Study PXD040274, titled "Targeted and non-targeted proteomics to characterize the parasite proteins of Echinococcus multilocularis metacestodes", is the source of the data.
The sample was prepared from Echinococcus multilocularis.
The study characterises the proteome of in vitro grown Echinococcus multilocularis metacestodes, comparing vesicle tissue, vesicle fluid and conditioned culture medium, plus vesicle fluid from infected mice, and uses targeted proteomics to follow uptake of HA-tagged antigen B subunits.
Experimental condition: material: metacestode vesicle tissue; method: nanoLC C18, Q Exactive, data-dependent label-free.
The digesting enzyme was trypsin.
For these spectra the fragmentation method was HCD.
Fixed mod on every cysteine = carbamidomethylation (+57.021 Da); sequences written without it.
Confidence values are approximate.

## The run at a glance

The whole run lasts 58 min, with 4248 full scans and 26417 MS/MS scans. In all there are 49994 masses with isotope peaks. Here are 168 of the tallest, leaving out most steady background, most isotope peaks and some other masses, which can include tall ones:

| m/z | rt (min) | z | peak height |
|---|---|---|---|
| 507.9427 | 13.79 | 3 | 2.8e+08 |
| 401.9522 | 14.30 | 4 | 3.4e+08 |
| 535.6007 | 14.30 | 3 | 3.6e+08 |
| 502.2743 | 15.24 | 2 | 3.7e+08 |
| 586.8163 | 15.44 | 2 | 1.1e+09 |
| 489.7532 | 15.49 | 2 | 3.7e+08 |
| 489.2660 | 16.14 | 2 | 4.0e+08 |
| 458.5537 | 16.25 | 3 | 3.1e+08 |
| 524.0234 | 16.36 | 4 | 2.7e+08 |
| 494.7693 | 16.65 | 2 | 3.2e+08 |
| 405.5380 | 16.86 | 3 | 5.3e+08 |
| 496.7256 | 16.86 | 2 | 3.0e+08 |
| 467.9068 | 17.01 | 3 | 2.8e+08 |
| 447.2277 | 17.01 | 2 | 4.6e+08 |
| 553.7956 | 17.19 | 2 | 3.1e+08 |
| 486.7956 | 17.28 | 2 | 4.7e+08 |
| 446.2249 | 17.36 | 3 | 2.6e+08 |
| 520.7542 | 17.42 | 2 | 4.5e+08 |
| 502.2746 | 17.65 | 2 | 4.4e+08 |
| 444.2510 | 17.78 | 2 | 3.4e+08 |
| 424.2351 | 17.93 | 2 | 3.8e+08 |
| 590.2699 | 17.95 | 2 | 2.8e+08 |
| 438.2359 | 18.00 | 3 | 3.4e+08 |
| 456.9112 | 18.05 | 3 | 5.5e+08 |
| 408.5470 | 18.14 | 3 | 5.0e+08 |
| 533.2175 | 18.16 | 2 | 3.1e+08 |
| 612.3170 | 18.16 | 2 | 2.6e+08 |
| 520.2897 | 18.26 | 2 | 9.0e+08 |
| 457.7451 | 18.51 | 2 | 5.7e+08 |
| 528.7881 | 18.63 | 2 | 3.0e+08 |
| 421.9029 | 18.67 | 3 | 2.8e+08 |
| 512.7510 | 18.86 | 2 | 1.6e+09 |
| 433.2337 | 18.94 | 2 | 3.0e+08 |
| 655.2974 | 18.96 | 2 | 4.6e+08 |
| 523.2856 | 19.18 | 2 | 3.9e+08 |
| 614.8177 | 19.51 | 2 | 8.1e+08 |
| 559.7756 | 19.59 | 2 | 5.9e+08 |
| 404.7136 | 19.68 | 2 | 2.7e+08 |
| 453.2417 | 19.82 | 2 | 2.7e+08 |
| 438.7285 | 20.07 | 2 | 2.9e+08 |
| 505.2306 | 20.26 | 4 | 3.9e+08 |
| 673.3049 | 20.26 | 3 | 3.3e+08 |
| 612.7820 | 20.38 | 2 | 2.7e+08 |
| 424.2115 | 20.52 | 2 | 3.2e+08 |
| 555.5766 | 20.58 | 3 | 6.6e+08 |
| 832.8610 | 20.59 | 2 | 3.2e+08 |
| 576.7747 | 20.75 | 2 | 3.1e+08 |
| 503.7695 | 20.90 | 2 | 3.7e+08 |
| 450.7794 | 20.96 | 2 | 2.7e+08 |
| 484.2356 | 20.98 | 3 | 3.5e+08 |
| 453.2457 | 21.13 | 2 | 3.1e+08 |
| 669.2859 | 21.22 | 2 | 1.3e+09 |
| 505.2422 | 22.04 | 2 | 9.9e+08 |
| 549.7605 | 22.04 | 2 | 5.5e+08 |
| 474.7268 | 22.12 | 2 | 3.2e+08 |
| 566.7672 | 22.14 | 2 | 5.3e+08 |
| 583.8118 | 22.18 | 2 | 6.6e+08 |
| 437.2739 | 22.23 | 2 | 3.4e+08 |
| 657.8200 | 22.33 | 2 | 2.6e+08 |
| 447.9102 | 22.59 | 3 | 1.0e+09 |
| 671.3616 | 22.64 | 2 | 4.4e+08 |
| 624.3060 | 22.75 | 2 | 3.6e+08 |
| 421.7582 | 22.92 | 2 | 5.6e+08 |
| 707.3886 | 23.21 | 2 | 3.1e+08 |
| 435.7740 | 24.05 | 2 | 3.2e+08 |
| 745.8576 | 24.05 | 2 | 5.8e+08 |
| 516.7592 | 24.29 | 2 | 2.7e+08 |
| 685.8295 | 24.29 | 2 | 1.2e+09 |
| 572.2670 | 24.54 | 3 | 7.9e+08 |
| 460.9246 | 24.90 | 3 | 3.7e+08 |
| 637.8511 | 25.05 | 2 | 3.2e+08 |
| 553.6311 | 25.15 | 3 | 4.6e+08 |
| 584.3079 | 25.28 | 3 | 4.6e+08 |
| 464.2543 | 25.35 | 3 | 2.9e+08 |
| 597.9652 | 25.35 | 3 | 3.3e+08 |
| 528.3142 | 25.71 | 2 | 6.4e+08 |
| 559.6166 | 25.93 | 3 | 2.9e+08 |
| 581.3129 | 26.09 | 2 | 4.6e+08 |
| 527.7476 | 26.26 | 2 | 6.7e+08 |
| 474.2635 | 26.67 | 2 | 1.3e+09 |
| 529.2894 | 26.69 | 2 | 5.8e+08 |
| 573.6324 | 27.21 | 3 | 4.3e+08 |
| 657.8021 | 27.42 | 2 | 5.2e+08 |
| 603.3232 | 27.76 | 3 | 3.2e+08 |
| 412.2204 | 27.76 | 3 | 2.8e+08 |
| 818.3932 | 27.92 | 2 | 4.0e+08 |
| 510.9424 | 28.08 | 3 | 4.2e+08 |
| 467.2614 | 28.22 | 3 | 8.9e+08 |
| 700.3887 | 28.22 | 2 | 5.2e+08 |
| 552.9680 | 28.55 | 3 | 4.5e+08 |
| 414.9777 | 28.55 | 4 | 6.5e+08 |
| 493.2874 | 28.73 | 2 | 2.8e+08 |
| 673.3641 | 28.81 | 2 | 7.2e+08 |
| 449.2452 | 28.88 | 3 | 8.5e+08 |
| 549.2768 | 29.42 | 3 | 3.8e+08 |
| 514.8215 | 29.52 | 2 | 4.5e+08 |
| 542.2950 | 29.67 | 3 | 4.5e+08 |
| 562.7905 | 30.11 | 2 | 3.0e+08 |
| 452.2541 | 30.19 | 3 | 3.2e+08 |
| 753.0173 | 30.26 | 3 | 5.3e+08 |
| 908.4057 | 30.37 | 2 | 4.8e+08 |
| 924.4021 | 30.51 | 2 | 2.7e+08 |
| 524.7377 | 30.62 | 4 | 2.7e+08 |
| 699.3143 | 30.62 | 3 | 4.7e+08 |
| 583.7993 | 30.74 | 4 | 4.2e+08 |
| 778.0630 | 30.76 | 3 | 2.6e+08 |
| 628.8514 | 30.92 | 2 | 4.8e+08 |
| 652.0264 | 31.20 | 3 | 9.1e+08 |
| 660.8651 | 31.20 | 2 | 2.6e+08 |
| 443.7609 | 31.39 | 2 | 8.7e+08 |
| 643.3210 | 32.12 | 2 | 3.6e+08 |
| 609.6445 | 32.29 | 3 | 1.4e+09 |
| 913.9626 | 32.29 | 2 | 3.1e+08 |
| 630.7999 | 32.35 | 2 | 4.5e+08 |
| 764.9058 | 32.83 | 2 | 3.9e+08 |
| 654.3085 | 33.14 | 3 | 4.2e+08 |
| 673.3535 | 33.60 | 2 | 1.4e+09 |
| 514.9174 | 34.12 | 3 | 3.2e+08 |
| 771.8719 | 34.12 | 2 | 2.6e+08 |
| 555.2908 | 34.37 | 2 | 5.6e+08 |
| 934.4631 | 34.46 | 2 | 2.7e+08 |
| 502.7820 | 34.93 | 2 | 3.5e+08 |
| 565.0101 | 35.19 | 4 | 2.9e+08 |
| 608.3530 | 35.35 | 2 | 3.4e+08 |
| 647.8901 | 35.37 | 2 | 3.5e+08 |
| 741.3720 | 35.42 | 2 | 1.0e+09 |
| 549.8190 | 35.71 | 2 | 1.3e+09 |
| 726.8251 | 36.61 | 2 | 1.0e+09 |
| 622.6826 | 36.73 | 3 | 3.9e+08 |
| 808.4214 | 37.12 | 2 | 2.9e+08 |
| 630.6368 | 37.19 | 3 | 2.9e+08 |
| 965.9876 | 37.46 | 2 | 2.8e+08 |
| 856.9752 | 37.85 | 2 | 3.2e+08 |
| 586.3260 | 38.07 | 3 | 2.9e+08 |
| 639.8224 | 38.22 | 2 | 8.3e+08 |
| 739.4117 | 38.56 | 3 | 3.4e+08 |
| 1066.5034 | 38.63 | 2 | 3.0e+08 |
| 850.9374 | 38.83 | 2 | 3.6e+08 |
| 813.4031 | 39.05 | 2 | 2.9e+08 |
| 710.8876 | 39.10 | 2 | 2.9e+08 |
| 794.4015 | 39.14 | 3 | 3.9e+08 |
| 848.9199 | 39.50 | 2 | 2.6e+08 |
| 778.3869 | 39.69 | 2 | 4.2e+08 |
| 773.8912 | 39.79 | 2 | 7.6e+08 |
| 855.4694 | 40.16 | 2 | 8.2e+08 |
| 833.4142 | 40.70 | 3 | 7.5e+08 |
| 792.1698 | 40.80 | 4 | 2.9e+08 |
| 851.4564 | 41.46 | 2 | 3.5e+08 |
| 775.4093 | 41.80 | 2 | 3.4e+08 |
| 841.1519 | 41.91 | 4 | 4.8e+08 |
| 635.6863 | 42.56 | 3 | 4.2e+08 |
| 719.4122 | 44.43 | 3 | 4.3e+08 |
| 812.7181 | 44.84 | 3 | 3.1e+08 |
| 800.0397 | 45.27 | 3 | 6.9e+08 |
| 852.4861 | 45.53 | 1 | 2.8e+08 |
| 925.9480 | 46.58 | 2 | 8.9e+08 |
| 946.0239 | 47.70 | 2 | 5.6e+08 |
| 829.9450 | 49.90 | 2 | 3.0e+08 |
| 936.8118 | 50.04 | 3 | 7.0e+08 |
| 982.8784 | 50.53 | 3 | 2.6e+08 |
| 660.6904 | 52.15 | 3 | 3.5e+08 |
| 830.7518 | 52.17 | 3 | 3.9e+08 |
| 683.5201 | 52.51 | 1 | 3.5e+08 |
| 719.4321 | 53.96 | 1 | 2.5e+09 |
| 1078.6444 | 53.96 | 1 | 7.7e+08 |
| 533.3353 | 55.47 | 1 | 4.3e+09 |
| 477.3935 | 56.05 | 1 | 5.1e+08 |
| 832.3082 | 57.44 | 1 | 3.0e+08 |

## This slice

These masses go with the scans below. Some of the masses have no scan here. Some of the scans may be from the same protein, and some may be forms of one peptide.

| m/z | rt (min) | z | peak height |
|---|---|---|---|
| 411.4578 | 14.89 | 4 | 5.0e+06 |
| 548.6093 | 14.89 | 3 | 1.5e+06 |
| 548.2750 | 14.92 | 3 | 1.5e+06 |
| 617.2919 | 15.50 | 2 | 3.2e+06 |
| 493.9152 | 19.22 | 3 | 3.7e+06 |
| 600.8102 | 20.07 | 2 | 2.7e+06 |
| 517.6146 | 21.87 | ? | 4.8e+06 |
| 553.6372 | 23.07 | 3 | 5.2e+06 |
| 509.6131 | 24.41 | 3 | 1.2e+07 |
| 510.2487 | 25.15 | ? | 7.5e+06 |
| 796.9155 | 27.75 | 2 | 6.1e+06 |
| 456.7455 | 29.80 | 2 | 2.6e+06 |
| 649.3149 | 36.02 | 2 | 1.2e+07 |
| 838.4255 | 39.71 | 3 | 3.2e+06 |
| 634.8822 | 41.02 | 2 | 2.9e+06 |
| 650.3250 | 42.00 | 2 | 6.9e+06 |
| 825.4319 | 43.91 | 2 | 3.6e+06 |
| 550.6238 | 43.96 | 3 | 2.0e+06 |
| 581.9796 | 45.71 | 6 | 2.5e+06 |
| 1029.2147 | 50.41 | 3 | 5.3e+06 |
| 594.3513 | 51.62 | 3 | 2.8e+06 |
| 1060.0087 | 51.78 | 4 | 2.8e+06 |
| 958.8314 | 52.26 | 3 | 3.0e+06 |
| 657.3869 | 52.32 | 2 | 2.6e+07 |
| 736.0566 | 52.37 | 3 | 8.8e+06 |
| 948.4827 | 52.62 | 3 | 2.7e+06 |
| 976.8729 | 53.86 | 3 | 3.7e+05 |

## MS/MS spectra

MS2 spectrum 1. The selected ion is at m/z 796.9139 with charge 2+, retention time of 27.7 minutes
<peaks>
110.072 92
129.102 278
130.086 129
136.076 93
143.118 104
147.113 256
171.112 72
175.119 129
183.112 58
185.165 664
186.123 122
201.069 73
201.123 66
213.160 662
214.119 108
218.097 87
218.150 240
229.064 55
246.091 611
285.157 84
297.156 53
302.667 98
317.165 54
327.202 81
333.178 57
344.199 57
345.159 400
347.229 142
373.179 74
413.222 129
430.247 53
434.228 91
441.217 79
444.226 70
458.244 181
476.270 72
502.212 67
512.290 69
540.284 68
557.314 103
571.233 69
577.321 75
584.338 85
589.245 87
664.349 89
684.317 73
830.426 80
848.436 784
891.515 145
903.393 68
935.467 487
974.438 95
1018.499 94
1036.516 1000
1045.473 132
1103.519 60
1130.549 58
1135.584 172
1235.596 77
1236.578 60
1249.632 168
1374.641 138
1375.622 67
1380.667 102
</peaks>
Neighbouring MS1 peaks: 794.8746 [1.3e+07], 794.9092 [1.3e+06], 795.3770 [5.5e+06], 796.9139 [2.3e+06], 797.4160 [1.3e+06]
Plausible peptides:
  LVMNVTSPSSTESIK: 99%
Source protein: Importin subunit beta 1 (EmuJ_000807600, A0A068Y6U9)
Annotation:
129.102	y1-H2O
130.086	y1-NH3
147.113	y1
183.112	int VT-H2O
185.165	a2
186.123	int NV-CO
201.123	int VT
213.160	b2
214.119	int NV
218.097	int MN-CO
246.091	int MN
344.199	b3
345.159	int VMN
347.229	y3
430.247	a4
441.217	b4-NH3
444.226	int VMNV
458.244	b4
476.270	y4
502.212	int PSSTE
540.284	b5-NH3
557.314	b5
577.321	y5
589.245	int PSSTES
664.349	y6
830.426	y8-H2O
848.436	y8
935.467	y9
1018.499	y10-H2O
1036.516	y10
1135.584	y11
1249.632	y12
1380.667	y13

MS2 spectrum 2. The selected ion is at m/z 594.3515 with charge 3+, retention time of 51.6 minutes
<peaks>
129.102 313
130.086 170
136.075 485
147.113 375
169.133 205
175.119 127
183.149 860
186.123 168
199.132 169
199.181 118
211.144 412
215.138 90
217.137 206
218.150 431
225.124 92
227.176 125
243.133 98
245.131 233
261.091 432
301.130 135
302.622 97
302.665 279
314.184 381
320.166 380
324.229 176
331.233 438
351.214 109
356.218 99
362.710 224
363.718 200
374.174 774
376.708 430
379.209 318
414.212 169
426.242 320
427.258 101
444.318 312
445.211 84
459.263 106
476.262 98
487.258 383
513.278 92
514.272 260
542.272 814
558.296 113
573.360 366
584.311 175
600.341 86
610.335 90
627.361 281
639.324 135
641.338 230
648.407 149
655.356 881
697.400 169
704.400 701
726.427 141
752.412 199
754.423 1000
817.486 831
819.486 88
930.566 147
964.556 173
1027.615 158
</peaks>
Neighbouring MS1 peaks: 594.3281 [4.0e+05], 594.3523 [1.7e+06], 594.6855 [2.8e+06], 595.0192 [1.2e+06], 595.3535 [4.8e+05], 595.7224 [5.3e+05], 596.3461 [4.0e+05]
Plausible peptides:
  GALHYIVPILMEILAK: 99%
Source protein: Importin subunit beta 1 (EmuJ_000807600, A0A068Y6U9)
Annotation:
129.102	y1-H2O
130.086	y1-NH3
136.075	Imm-Y
147.113	y1
183.149	int PI-CO
199.181	int IL-CO
211.144	int PI
215.138	int EI-CO
217.137	int LM-CO
218.150	y2
225.124	int EI-H2O
227.176	int IL
243.133	int EI
245.131	int LM
261.091	int ME
301.130	int HY
324.229	int PIL
331.233	y3
351.214	a4
356.218	int EIL
374.174	int LME
379.209	b4
414.212	int LHY
426.242	b8^2
444.318	y4
487.258	int ILME
513.278	int HYIV
542.272	b5
573.360	y5
584.311	int PILME
627.361	a6
655.356	b6
704.400	y6
726.427	a7
754.423	b7
817.486	y7
930.566	y8
964.556	b9
1027.615	y9

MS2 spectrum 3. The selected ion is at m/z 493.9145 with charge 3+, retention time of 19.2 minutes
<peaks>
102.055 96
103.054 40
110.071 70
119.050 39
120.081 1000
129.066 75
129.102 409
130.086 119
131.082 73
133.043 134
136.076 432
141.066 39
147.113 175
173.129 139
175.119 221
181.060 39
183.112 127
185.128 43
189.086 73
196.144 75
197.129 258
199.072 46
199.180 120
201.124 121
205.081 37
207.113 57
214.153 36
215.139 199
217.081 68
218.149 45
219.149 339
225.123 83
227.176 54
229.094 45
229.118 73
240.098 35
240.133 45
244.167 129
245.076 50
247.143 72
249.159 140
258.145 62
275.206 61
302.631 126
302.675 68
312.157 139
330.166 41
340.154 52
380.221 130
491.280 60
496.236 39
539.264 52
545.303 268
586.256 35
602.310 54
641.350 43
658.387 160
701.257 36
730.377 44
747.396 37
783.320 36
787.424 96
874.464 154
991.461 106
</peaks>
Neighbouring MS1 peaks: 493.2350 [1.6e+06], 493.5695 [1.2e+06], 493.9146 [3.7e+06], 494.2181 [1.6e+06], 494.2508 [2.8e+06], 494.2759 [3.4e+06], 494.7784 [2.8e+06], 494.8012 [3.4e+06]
Plausible peptides:
  FVELDEQQSEKK: 99%
Source protein: STE20 serine:threonine protein kinase (EmuJ_001193000, A0A068Y0R9)
Annotation:
102.055	Imm-E
120.081	Imm-F
129.102	y1-H2O
130.086	y1-NH3
147.113	y1
219.149	a2
247.143	b2
275.206	y2
491.280	y4
496.236	y8^2
602.310	y5-NH3
730.377	y6-NH3
747.396	y6
991.461	y8

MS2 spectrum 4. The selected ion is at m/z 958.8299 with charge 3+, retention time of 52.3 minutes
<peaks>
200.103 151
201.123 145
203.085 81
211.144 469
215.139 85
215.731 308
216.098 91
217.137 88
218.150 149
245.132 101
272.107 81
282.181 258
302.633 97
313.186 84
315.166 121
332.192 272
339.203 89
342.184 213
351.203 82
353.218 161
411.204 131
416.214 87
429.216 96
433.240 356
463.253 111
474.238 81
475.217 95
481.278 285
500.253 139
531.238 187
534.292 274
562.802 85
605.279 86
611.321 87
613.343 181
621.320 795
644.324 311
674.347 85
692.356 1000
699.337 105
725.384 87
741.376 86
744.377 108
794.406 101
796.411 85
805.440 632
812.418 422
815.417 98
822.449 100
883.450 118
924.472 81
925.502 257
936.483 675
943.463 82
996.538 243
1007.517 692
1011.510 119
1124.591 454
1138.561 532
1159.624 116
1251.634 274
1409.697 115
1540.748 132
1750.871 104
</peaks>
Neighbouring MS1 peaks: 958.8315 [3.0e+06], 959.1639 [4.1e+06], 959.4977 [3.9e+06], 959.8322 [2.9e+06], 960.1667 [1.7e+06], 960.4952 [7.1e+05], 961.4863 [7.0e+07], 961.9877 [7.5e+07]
Plausible peptides:
  ISKEDAPALAQPIMSALMAMLASTTNAK: 99%
Source protein: Importin subunit beta 1 (EmuJ_000807600, A0A068Y6U9)
Annotation:
200.103	int AQ
201.123	b2
203.085	int MA
211.144	int PI
216.098	int TN
217.137	int IM-CO
218.150	y2
245.132	int IM
282.181	int PAL
313.186	int LAQ
315.166	y3-NH3
332.192	y3
339.203	int QPI
342.184	int PIM
353.218	int APAL
416.214	y4-NH3
429.216	int PIMS
433.240	y4
463.253	b9^2
481.278	int PALAQ
500.253	int PIMSA
534.292	y5
562.802	b11^2
611.321	b12^2
621.320	y6
644.324	b6
674.347	y7-H2O
692.356	y7
741.376	b7
794.406	b8-H2O
805.440	y8
812.418	b8
925.502	b9
936.483	y9
996.538	b10
1007.517	y10
1124.591	b11
1138.561	y11
1251.634	y12
1409.697	y14
1540.748	y15
1750.871	y17

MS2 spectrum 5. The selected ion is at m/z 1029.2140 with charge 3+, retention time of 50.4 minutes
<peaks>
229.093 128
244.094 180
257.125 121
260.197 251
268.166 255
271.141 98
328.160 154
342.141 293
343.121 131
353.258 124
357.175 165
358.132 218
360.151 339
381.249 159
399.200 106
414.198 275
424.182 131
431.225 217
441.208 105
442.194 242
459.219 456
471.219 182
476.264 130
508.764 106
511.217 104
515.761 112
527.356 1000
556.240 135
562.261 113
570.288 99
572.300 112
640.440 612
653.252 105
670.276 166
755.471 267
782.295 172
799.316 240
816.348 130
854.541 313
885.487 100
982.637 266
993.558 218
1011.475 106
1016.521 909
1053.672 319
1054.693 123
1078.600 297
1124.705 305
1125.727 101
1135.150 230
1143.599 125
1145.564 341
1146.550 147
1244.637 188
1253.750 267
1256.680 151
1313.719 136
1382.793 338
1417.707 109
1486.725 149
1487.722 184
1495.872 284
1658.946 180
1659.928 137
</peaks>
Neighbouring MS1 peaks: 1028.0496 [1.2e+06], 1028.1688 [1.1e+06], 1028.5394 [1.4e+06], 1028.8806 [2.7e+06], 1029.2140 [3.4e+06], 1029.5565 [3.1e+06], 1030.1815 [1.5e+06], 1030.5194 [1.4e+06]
Plausible peptides:
  TGSNVNNELVAAQQYLEEAAKVDLPGLLK as its M+1 isotope: 99%
Source protein: Importin subunit beta 1 (EmuJ_000807600, A0A068Y6U9)
Annotation:
229.093	int NN
244.094	int NE
257.125	int QQ
260.197	y2
268.166	int LPG
271.141	int AAQ
328.160	int NVN
342.141	b4-H2O
343.121	b4-NH3
357.175	int NEL
360.151	b4
381.249	int LPGL
399.200	int AAQQ
431.225	a5
441.208	b5-H2O
442.194	b5-NH3
459.219	b5
471.219	int NNEL
527.356	y5
556.240	b6-NH3
640.440	y6
670.276	b7-NH3
755.471	y7
799.316	b8-NH3
816.348	b8
854.541	y8
885.487	y16-NH3^2
982.637	y9
993.558	y18^2
1011.475	b10-NH3
1053.672	y10
1078.600	y20^2
1124.705	y11
1135.150	y21^2
1253.750	y12
1256.680	y23^2
1313.719	y24^2
1382.793	y13
1495.872	y14
1658.946	y15

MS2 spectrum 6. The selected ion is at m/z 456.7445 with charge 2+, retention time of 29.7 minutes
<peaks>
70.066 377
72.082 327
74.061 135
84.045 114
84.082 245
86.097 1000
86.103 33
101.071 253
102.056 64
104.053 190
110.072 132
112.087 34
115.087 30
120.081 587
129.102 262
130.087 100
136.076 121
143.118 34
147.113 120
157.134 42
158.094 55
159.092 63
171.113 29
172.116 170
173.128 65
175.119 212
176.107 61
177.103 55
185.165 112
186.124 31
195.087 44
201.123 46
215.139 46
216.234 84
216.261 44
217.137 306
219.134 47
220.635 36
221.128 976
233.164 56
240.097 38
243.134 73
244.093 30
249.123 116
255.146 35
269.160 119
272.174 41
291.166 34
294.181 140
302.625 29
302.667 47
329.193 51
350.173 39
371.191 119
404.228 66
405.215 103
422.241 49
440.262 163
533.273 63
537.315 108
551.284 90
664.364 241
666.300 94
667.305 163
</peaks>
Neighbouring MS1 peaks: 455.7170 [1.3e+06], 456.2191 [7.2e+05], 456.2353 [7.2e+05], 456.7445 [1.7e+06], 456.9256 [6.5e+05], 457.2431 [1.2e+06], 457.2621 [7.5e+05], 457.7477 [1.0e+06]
Plausible peptides:
  TFLEQFK: 99%
Source protein: STE20 serine:threonine protein kinase (EmuJ_001193000, A0A068Y0R9)
Annotation:
74.061	a1
84.045	Imm-E-H2O
84.082	Imm-K-NH3
86.097	Imm-L/I
101.071	Imm-Q
102.056	Imm-E
120.081	Imm-F
129.102	y1-H2O
130.087	y1-NH3
147.113	y1
215.139	int LE-CO
221.128	a2
243.134	int LE
249.123	b2
294.181	y2
371.191	int LEQ
404.228	y3-H2O
405.215	y3-NH3
422.241	y3
533.273	y4-H2O
551.284	y4
664.364	y5

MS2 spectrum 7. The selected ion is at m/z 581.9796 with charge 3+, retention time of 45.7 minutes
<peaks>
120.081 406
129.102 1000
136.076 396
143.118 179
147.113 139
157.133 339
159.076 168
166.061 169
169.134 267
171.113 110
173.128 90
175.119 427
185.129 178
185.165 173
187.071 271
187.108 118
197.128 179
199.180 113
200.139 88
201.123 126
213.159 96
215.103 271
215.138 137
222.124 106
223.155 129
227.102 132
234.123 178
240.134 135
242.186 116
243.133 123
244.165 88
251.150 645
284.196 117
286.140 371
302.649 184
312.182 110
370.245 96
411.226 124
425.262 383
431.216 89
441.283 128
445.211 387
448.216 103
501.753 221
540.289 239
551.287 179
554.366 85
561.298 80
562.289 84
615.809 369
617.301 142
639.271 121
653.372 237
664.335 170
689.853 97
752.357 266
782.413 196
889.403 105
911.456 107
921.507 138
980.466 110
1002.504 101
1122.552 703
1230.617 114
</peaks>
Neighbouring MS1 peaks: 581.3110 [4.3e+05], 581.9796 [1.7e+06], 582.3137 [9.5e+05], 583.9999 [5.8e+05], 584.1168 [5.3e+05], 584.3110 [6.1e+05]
Plausible peptides:
  LASQLVELREAAEADK as its M+1 isotope: 30%
Source protein: STE20 serine:threonine protein kinase (EmuJ_001193000, A0A068Y0R9), if the peptide is right
Annotation:
129.102	y1-H2O
147.113	y1
157.133	a2
185.129	b2
244.165	a3
302.649	y6^2
445.211	y8^2
501.753	y9^2
615.809	y11^2
1002.504	y9
1230.617	y11

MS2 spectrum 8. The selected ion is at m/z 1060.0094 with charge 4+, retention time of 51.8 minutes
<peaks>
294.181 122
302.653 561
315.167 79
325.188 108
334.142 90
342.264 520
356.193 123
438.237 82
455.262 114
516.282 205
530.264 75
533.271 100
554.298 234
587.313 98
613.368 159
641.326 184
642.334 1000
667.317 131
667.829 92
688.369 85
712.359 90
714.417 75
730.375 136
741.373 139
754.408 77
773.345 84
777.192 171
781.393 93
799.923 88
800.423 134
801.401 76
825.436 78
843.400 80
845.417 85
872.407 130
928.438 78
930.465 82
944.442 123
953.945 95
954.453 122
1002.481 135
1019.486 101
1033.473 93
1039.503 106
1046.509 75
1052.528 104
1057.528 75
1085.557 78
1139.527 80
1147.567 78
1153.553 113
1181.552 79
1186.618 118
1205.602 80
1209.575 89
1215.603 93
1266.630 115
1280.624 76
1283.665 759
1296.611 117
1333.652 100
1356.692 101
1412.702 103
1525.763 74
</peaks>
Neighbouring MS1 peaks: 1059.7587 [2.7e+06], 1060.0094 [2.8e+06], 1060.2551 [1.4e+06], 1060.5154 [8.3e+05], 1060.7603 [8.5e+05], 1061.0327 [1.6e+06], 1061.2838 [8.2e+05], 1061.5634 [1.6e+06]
Plausible peptides:
  VAANVCWAFSNLADSAFDAVSAGEQGALEPPTYALSPYFK as its M+2 isotope: 90%
Source protein: Importin subunit beta 1 (EmuJ_000807600, A0A068Y6U9)
Annotation:
294.181	y2
315.167	int SNL
334.142	int AFD
356.193	b4
438.237	b5-NH3
455.262	b5
530.264	int PPTYA
554.298	y4
641.326	y5
642.334	y11^2
754.408	y6
825.436	y7
872.407	b8
1019.486	b9
1186.618	y10
1266.630	y11-NH3
1283.665	y11
1333.652	b12
1412.702	y12

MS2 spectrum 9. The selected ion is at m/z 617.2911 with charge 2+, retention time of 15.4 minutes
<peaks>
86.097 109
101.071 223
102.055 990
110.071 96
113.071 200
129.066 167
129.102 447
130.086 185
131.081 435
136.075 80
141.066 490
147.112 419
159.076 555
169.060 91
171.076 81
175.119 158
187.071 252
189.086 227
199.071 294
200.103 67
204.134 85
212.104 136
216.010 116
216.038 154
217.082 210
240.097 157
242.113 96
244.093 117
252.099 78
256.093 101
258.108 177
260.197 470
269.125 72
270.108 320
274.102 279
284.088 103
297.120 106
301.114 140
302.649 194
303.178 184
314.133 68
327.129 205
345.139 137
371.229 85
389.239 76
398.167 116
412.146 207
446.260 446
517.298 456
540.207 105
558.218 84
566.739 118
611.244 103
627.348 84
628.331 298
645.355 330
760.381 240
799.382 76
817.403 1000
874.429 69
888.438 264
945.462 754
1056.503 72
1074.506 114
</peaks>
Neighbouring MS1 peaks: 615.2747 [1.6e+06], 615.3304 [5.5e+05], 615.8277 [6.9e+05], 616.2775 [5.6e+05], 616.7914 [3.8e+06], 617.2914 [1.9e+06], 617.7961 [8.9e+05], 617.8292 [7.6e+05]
Plausible peptides:
  ASEGAGDQAGELK as its M+1 isotope: 99%
Source protein: Importin subunit beta 1 (EmuJ_000807600, A0A068Y6U9)
Annotation:
86.097	Imm-L/I
101.071	Imm-Q
102.055	Imm-E
129.066	int GA
129.102	y1-H2O
130.086	y1-NH3
131.081	a2
141.066	b2-H2O
147.112	y1
159.076	b2
169.060	int EG-H2O
187.071	int EG
189.086	int SE-CO
199.071	int SE-H2O
200.103	int QA
217.082	int SE
240.097	int EGA-H2O
244.093	int DQ
256.093	int SEG-H2O
258.108	int EGA
260.197	y2
270.108	b3-H2O
274.102	int SEG
301.114	int GDQ
327.129	b4-H2O
345.139	b4
371.229	y3-H2O
389.239	y3
398.167	b5-H2O
446.260	y4
517.298	y5
627.348	y6-H2O
628.331	y6-NH3
645.355	y6
760.381	y7
817.403	y8
888.438	y9
945.462	y10
1056.503	y11-H2O
1074.506	y11

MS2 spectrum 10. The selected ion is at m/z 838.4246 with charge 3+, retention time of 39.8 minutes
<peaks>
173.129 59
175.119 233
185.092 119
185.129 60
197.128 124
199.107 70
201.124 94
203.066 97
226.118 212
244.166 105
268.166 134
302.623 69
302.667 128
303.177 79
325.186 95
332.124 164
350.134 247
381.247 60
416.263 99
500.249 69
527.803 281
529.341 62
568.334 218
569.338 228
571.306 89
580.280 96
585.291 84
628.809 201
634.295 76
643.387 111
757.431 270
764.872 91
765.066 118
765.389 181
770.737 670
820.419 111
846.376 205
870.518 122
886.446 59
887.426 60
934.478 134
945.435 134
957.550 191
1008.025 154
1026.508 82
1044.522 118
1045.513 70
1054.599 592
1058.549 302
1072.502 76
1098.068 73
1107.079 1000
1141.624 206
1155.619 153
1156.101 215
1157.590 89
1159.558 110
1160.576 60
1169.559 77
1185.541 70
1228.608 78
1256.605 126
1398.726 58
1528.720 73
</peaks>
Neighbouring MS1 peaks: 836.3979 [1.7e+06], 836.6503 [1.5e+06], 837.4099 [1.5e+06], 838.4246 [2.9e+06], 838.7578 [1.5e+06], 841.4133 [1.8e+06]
Plausible peptides:
  SDPPTFSRPEAWSPSLNNLLQR as its M+1 isotope: 99%
Source protein: STE20 serine:threonine protein kinase (EmuJ_001193000, A0A068Y0R9)
Annotation:
173.129	int SL-CO
175.119	y1
185.092	int SP
199.107	int PT
201.124	int SL
203.066	b2
303.177	y2
416.263	y3
527.803	y9^2
529.341	y4
643.387	y5
757.431	y6
770.737	y20^3
870.518	y7
934.478	y16^2
957.550	y8
1008.025	y17^2
1054.599	y9
1058.549	y18^2
1098.068	y19-H2O^2
1107.079	y19^2
1141.624	y10
1155.619	y20^2
1160.576	b21-H2O^2
1169.559	b21^2
1185.541	b11
1398.726	y12

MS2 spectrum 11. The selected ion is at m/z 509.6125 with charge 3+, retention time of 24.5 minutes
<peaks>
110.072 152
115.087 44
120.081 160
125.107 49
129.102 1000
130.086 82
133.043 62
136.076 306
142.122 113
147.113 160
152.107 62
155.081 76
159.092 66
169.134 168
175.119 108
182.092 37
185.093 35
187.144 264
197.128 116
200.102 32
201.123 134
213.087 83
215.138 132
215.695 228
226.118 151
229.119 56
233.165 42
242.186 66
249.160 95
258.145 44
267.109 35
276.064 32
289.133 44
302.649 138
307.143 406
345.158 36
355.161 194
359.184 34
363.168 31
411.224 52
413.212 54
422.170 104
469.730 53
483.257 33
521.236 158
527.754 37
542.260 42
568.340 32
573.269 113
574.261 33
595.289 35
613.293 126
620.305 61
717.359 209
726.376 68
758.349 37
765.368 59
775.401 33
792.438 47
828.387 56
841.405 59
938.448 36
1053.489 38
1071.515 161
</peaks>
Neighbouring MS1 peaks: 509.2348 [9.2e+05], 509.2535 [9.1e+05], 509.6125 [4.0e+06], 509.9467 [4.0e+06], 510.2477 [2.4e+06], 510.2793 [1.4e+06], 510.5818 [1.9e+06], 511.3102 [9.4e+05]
Plausible peptides: no peptide assigned
A peptide near this m/z would explain some peaks: QAYIDPDLAEHEK [z=3] - y1 147.113, b2 200.102, b3 363.168, y3 413.212, y4 542.260, y5 613.293, y6 726.376, y7 841.405, y9 1053.489

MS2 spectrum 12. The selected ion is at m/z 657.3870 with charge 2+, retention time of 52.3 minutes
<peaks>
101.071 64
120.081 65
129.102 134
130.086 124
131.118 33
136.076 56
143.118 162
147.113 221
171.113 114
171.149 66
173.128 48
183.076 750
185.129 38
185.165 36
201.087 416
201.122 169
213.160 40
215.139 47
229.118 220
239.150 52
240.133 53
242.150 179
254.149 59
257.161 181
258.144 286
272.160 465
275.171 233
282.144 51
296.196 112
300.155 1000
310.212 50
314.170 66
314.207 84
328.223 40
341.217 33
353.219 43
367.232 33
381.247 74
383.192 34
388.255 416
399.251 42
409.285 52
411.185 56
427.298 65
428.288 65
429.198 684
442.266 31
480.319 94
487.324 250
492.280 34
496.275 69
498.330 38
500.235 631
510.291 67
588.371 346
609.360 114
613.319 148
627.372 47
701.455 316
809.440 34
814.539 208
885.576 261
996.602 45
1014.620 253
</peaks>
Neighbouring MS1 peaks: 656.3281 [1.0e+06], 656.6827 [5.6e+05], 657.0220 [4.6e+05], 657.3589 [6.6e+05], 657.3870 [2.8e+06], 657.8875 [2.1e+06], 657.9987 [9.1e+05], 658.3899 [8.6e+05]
Plausible peptides:
  [Acetyl]-SAVEALLTVLQK: 99%
Source protein: Importin subunit beta 1 (EmuJ_000807600, A0A068Y6U9)
Annotation:
101.071	Imm-Q
129.102	y1-H2O
130.086	y1-NH3
143.118	int AV-CO
147.113	y1
171.113	int AV
173.128	int TV-CO
183.076	b2-H2O
185.129	int AL
185.165	int VL-CO
201.087	b2
201.122	int TV
213.160	int VL
215.139	int LT
229.118	int VE
242.150	int LQ
257.161	y2-H2O
258.144	y2-NH3
272.160	a3
275.171	y2
282.144	b3-H2O
296.196	int LTV-H2O
300.155	b3
310.212	int LLT-H2O
314.170	int EAL
314.207	int LTV
328.223	int LLT
341.217	int VLQ
388.255	y3
411.185	b4-H2O
429.198	b4
442.266	int TVLQ
487.324	y4
500.235	b5
588.371	y5
613.319	b6
701.455	y6
809.440	b8-H2O
814.539	y7
885.576	y8
996.602	y9-H2O
1014.620	y9

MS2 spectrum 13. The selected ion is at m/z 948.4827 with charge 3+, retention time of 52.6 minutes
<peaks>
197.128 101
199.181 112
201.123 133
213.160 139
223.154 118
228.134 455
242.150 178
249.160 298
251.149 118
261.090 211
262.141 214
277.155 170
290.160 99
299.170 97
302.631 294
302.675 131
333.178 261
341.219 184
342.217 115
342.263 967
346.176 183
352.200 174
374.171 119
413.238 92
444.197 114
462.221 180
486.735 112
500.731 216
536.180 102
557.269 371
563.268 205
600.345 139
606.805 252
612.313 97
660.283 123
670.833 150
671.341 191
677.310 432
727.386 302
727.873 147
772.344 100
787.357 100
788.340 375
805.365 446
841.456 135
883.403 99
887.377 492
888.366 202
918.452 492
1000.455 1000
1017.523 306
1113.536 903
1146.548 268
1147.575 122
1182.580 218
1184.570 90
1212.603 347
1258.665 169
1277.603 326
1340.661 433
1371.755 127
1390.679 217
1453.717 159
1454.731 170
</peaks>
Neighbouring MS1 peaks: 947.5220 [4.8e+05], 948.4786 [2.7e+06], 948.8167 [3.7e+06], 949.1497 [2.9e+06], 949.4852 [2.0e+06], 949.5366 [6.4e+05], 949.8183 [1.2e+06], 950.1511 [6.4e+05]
Plausible peptides:
  HITPYCDIIVQILMEVLQNTEADK: 99%
Source protein: Importin subunit beta 1 (EmuJ_000807600, A0A068Y6U9)
Annotation:
213.160	int IV
223.154	a2
228.134	int VQ
242.150	int QI
251.149	b2
261.090	int ME
262.141	y2
333.178	y3
341.219	int IVQ
352.200	b3
374.171	int LME
444.197	b7^2
462.221	y4
500.731	b8^2
536.180	int PYCD
557.269	b9^2
563.268	y5
606.805	b10^2
612.313	b5
660.283	y6-NH3
670.833	b11^2
671.341	b11^2 iso1
677.310	y6
727.386	b12^2
772.344	b6
787.357	y7-H2O
788.340	y7-NH3
805.365	y7
887.377	b7
918.452	y8
1000.455	b8
1017.523	y9
1113.536	b9
1146.548	y10
1212.603	b10
1277.603	y11
1340.661	b11
1390.679	y12

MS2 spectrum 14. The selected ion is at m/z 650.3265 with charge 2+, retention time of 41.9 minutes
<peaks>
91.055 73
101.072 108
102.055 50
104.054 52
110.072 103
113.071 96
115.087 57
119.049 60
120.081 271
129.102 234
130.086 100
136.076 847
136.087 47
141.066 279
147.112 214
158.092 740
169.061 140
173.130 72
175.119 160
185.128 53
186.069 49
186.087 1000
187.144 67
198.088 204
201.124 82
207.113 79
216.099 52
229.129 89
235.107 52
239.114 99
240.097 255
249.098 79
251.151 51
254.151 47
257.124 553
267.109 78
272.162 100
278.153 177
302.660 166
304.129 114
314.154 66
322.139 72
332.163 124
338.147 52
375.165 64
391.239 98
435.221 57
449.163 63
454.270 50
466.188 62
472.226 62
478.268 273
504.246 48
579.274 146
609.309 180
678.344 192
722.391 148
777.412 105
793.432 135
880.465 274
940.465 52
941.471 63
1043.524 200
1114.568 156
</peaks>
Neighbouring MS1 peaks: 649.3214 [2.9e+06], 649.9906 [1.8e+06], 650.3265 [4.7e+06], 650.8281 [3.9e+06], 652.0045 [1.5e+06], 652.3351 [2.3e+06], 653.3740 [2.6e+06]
Plausible peptides:
  NAAYSALMSLMK: 99%
Source protein: Importin subunit beta 1 (EmuJ_000807600, A0A068Y6U9)
Annotation:
104.054	Imm-M
129.102	y1-H2O
130.086	y1-NH3
136.076	Imm-Y
147.112	y1
158.092	a2
169.061	b2-NH3
173.130	int SL-CO
185.128	int AL
186.087	b2
201.124	int SL
207.113	int AY-CO
229.129	a3
235.107	int AY
239.114	b3-H2O
240.097	b3-NH3
254.151	int SAL-H2O
257.124	b3
272.162	int SAL
278.153	y2
304.129	int AYS-H2O
314.154	int LMS-H2O
322.139	int AYS
332.163	int LMS
391.239	y3
435.221	int YSAL
478.268	y4
609.309	y5
722.391	y6
793.432	y7
880.465	y8
1043.524	y9
1114.568	y10

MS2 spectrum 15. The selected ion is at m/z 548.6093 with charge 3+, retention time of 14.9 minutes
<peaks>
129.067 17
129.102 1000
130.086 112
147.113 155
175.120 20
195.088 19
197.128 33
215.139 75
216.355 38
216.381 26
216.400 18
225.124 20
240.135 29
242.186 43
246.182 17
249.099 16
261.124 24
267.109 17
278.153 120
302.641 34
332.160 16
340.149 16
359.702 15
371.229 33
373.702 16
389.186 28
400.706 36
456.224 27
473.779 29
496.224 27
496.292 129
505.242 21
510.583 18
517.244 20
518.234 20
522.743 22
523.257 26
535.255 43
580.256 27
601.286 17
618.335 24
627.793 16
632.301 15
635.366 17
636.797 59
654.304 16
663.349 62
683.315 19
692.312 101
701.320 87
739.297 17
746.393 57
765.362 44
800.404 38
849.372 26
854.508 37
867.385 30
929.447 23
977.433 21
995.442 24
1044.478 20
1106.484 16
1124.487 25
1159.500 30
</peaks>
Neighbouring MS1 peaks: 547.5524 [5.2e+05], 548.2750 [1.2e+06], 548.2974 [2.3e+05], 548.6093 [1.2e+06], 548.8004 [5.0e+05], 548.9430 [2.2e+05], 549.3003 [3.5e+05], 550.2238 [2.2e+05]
Plausible peptides:
  LKELDDEHKQEMK as its M+1 isotope: 99%
Source protein: STE20 serine:threonine protein kinase (EmuJ_001193000, A0A068Y0R9)
Annotation:
129.102	y1-H2O
130.086	y1-NH3
147.113	y1
242.186	b2
261.124	y2-NH3
278.153	y2
371.229	b3
389.186	y3-H2O
400.706	y6^2
456.224	y7-H2O^2
510.583	y12^3
517.244	y4-H2O
522.743	y8^2
535.255	y4
580.256	y9^2
627.793	y10-H2O^2
636.797	y10^2
663.349	y5
692.312	y11-H2O^2
701.320	y11^2
765.362	y12^2
800.404	y6
929.447	y7
1044.478	y8
1159.500	y9

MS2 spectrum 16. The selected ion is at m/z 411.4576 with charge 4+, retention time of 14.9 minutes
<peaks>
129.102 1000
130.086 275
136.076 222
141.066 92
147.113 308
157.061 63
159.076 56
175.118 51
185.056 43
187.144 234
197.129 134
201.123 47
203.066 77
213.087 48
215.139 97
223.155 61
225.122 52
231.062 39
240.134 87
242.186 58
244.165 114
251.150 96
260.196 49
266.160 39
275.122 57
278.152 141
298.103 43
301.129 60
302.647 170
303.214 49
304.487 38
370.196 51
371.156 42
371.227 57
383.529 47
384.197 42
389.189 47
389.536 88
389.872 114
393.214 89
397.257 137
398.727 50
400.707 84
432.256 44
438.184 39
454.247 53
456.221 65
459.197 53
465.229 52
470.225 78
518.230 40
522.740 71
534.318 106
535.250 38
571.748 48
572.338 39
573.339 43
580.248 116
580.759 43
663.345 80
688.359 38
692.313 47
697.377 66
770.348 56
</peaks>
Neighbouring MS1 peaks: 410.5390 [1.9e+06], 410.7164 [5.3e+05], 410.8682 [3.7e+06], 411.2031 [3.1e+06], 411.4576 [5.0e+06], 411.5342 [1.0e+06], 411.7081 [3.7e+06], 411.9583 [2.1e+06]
Plausible peptides:
  LKELDDEHKQEMK: 99%
Source protein: STE20 serine:threonine protein kinase (EmuJ_001193000, A0A068Y0R9)
Annotation:
129.102	y1-H2O
130.086	y1-NH3
147.113	y1
242.186	b2
278.152	y2
370.196	b9^3
371.227	b3
389.189	y3-H2O
400.707	y6^2
456.221	y7-H2O^2
465.229	y7^2
518.230	y4-NH3
522.740	y8^2
535.250	y4
571.748	y9-NH3^2
580.248	y9^2
663.345	y5
692.313	y11-H2O^2

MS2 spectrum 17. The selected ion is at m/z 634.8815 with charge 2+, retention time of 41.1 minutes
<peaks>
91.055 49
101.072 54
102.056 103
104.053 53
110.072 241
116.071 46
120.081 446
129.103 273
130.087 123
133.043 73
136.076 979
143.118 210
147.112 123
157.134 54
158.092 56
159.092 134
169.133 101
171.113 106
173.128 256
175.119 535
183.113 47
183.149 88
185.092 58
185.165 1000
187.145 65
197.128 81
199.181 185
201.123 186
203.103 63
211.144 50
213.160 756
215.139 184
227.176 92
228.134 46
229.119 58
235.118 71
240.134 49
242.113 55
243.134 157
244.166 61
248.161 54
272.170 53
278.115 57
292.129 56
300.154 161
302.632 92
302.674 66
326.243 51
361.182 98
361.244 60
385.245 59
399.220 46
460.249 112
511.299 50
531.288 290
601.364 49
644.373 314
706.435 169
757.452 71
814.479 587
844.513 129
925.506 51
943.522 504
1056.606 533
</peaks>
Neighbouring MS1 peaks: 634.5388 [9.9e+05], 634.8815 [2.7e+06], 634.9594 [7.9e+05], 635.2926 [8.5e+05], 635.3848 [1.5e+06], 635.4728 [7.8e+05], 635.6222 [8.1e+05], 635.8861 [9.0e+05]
Plausible peptides:
  VIIEGLLAVADR: 99%
Source protein: Importin subunit beta 1 (EmuJ_000807600, A0A068Y6U9)
Annotation:
102.056	Imm-E
143.118	int GL-CO
158.092	y1-NH3
171.113	int GL
175.119	y1
185.165	a2
199.181	int II-CO
213.160	b2
215.139	int IE-CO
227.176	int II
243.134	int IE
300.154	int IEG
326.243	b3
361.182	y3
460.249	y4
531.288	y5
644.373	y6
757.452	y7
814.479	y8
925.506	y9-H2O
943.522	y9
1056.606	y10

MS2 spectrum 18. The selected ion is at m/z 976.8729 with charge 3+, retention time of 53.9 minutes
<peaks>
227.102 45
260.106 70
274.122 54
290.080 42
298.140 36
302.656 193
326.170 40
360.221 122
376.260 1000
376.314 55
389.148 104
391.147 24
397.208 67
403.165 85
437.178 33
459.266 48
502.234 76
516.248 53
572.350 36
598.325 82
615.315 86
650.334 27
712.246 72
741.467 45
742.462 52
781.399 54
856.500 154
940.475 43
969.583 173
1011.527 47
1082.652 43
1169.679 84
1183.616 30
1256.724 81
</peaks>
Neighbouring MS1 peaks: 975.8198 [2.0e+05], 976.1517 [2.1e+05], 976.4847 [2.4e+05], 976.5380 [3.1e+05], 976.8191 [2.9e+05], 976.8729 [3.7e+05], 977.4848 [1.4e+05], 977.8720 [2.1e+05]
Plausible peptides:
  VCEILPEVALAAEYLSSLINGLLNGLR as its M+1 isotope: 99%
Source protein: Importin subunit beta 1 (EmuJ_000807600, A0A068Y6U9)
Annotation:
260.106	b2
326.170	int PEV
389.148	b3
397.208	int PEVA
403.165	int CEI
459.266	y4
502.234	b4
516.248	int CEIL
572.350	y5
615.315	b5
742.462	y7
856.500	y8
940.475	b8
969.583	y9
1011.527	b9
1082.652	y10
1169.679	y11
1256.724	y12

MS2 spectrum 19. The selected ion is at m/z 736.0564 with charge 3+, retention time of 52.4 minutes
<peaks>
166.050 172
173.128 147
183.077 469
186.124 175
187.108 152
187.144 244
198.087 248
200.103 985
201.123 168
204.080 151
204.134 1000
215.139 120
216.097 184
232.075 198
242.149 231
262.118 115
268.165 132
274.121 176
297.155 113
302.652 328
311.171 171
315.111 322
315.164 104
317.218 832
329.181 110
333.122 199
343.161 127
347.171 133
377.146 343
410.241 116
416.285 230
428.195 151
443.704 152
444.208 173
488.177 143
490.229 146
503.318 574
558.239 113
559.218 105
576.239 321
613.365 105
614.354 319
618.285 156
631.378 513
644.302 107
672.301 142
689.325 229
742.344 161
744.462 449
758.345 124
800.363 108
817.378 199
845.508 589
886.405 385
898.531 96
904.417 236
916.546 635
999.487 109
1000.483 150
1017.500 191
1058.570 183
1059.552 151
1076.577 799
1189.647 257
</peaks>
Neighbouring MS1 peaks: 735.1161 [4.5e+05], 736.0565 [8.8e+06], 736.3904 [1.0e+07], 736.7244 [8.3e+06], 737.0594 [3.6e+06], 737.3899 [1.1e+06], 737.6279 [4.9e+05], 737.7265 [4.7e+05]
Plausible peptides:
  AQFNDLQSLLCATLQSVLGK: 99%
Source protein: Importin subunit beta 1 (EmuJ_000807600, A0A068Y6U9)
Annotation:
173.128	int SL-CO
183.077	b2-NH3
186.124	y2-H2O
187.108	y2-NH3
187.144	int TL-CO
198.087	int QS-H2O
200.103	b2
201.123	int SL
204.080	int CA-CO
204.134	y2
215.139	int TL
216.097	int QS
232.075	int CA
242.149	int LQ
262.118	int FN
274.121	int LC
297.155	int QSV-H2O
311.171	int LQS-H2O
315.111	int CAT-H2O
315.164	int QSV
317.218	y3
329.181	int LQS
333.122	int CAT
343.161	int NDL
347.171	b3
377.146	int FND
416.285	y4
444.208	int DLQS
490.229	int FNDL
503.318	y5
559.218	b5-NH3
576.239	b5
613.365	y6-H2O
614.354	y6-NH3
631.378	y6
672.301	b6-NH3
689.325	b6
744.462	y7
800.363	b7-NH3
817.378	b7
845.508	y8
886.405	b8-H2O
898.531	y9-H2O
904.417	b8
916.546	y9
999.487	b9-H2O
1017.500	b9
1058.570	y10-H2O
1059.552	y10-NH3
1076.577	y10

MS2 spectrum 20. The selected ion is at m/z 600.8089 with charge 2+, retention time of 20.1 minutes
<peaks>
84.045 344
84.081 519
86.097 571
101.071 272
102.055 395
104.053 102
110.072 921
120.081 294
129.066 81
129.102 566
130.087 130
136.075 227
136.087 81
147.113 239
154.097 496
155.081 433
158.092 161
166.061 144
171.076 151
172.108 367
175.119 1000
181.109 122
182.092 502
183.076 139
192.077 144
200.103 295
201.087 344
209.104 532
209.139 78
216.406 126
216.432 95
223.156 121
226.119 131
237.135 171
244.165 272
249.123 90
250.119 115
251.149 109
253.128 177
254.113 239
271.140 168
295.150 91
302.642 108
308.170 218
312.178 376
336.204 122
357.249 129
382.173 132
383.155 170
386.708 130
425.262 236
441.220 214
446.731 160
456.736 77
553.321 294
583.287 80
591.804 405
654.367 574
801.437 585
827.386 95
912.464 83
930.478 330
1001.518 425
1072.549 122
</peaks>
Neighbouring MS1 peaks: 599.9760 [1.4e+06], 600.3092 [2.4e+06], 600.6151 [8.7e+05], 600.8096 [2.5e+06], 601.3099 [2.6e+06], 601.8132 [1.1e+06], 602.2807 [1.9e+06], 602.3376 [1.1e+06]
Plausible peptides:
  QAAEFTQLHR: 99%
Source protein: STE20 serine:threonine protein kinase (EmuJ_001193000, A0A068Y0R9)
Annotation:
84.045	Imm-E-H2O
86.097	Imm-L/I
101.071	a1
102.055	Imm-E
110.072	Imm-H
120.081	Imm-F
158.092	y1-NH3
172.108	a2
175.119	y1
182.092	b2-H2O
183.076	b2-NH3
200.103	b2
201.087	int AE
223.156	int LH-CO
249.123	int FT
251.149	int LH
253.128	b3-H2O
254.113	b3-NH3
271.140	b3
295.150	y2-NH3
312.178	y2
382.173	b4-H2O
383.155	b4-NH3
425.262	y3
456.736	y7-H2O^2
553.321	y4
591.804	precursor-H2O^2
654.367	y5
801.437	y6
912.464	y7-H2O
930.478	y7
1001.518	y8
1072.549	y9

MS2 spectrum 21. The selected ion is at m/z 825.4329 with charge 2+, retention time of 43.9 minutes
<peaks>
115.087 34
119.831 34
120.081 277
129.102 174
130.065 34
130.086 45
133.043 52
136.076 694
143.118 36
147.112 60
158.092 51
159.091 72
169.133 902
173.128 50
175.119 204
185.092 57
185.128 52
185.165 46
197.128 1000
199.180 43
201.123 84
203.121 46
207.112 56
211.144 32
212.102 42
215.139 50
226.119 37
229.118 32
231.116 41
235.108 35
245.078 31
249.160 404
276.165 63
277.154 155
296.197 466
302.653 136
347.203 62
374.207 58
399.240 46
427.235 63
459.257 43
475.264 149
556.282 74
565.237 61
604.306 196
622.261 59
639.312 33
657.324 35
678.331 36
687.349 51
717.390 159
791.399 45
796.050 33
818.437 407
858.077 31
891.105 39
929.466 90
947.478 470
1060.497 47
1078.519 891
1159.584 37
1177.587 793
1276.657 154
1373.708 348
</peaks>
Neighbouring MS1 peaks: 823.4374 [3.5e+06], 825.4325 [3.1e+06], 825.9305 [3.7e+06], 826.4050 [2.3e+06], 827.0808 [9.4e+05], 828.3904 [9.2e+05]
Plausible peptides:
  YLPVVMETLEQATR: 99%
Source protein: Importin subunit beta 1 (EmuJ_000807600, A0A068Y6U9)
Annotation:
136.076	Imm-Y
158.092	y1-NH3
169.133	int PV-CO
175.119	y1
197.128	int PV
203.121	int VM-CO
211.144	int LP
215.139	int TL
231.116	int VM
249.160	a2
276.165	y2
277.154	b2
296.197	int PVV
347.203	y3
374.207	b3
427.235	int PVVM
475.264	y4
556.282	int PVVME
604.306	y5
657.324	int PVVMET
717.390	y6
818.437	y7
929.466	y8-H2O
947.478	y8
1078.519	y9
1159.584	y10-H2O
1177.587	y10
1276.657	y11
1373.708	y12

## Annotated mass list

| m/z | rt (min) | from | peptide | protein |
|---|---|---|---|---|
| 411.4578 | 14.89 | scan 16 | LKELDDEHKQEMK | STE20 serine:threonine protein kinase (A0A068Y0R9) |
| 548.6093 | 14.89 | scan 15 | LKELDDEHKQEMK as its M+1 isotope | STE20 serine:threonine protein kinase (A0A068Y0R9) |
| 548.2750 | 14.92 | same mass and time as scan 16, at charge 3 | LKELDDEHKQEMK | STE20 serine:threonine protein kinase (A0A068Y0R9) |
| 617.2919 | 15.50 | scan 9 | ASEGAGDQAGELK as its M+1 isotope | Importin subunit beta 1 (A0A068Y6U9) |
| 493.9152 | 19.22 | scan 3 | FVELDEQQSEKK | STE20 serine:threonine protein kinase (A0A068Y0R9) |
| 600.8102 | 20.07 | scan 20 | QAAEFTQLHR | STE20 serine:threonine protein kinase (A0A068Y0R9) |
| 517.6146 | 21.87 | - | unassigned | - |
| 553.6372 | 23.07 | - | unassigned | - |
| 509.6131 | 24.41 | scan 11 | unassigned | - |
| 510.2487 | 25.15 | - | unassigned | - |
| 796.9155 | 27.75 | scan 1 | LVMNVTSPSSTESIK | Importin subunit beta 1 (A0A068Y6U9) |
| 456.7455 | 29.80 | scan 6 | TFLEQFK | STE20 serine:threonine protein kinase (A0A068Y0R9) |
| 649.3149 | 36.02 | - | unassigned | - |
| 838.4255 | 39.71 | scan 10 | SDPPTFSRPEAWSPSLNNLLQR as its M+1 isotope | STE20 serine:threonine protein kinase (A0A068Y0R9) |
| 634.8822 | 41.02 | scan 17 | VIIEGLLAVADR | Importin subunit beta 1 (A0A068Y6U9) |
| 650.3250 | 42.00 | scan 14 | NAAYSALMSLMK | Importin subunit beta 1 (A0A068Y6U9) |
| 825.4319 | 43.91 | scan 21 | YLPVVMETLEQATR | Importin subunit beta 1 (A0A068Y6U9) |
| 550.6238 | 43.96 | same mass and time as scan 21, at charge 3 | YLPVVMETLEQATR | Importin subunit beta 1 (A0A068Y6U9) |
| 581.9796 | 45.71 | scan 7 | LASQLVELREAAEADK as its M+1 isotope (only a guess) | STE20 serine:threonine protein kinase (A0A068Y0R9), if the peptide is right |
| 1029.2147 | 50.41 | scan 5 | TGSNVNNELVAAQQYLEEAAKVDLPGLLK as its M+1 isotope | Importin subunit beta 1 (A0A068Y6U9) |
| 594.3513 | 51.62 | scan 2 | GALHYIVPILMEILAK | Importin subunit beta 1 (A0A068Y6U9) |
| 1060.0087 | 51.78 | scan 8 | VAANVCWAFSNLADSAFDAVSAGEQGALEPPTYALSPYFK as its M+2 isotope | Importin subunit beta 1 (A0A068Y6U9) |
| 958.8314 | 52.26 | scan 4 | ISKEDAPALAQPIMSALMAMLASTTNAK | Importin subunit beta 1 (A0A068Y6U9) |
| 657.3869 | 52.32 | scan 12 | [Acetyl]-SAVEALLTVLQK | Importin subunit beta 1 (A0A068Y6U9) |
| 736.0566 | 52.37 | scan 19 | AQFNDLQSLLCATLQSVLGK | Importin subunit beta 1 (A0A068Y6U9) |
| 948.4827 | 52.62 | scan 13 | HITPYCDIIVQILMEVLQNTEADK | Importin subunit beta 1 (A0A068Y6U9) |
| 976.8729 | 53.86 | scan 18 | VCEILPEVALAAEYLSSLINGLLNGLR as its M+1 isotope | Importin subunit beta 1 (A0A068Y6U9) |

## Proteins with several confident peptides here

- Scans 1, 2, 4, 5, 8, 9, 12, 13, 14, 17, 18, 19 and 21: 13 peptides of Importin subunit beta 1 (EmuJ_000807600, A0A068Y6U9). These scans cover residues 2-42, 137-151, 321-336, 439-465, 470-521, 531-542, 580-640, 710-733 and 757-770 of its 934 residues.
- Scans 3, 6, 10, 15, 16 and 20: 5 peptides of STE20 serine:threonine protein kinase (EmuJ_001193000, A0A068Y0R9). These scans cover residues 265-286, 640-649, 690-696, 926-937 and 948-960 of its 1040 residues. Scan 7 may belong here too.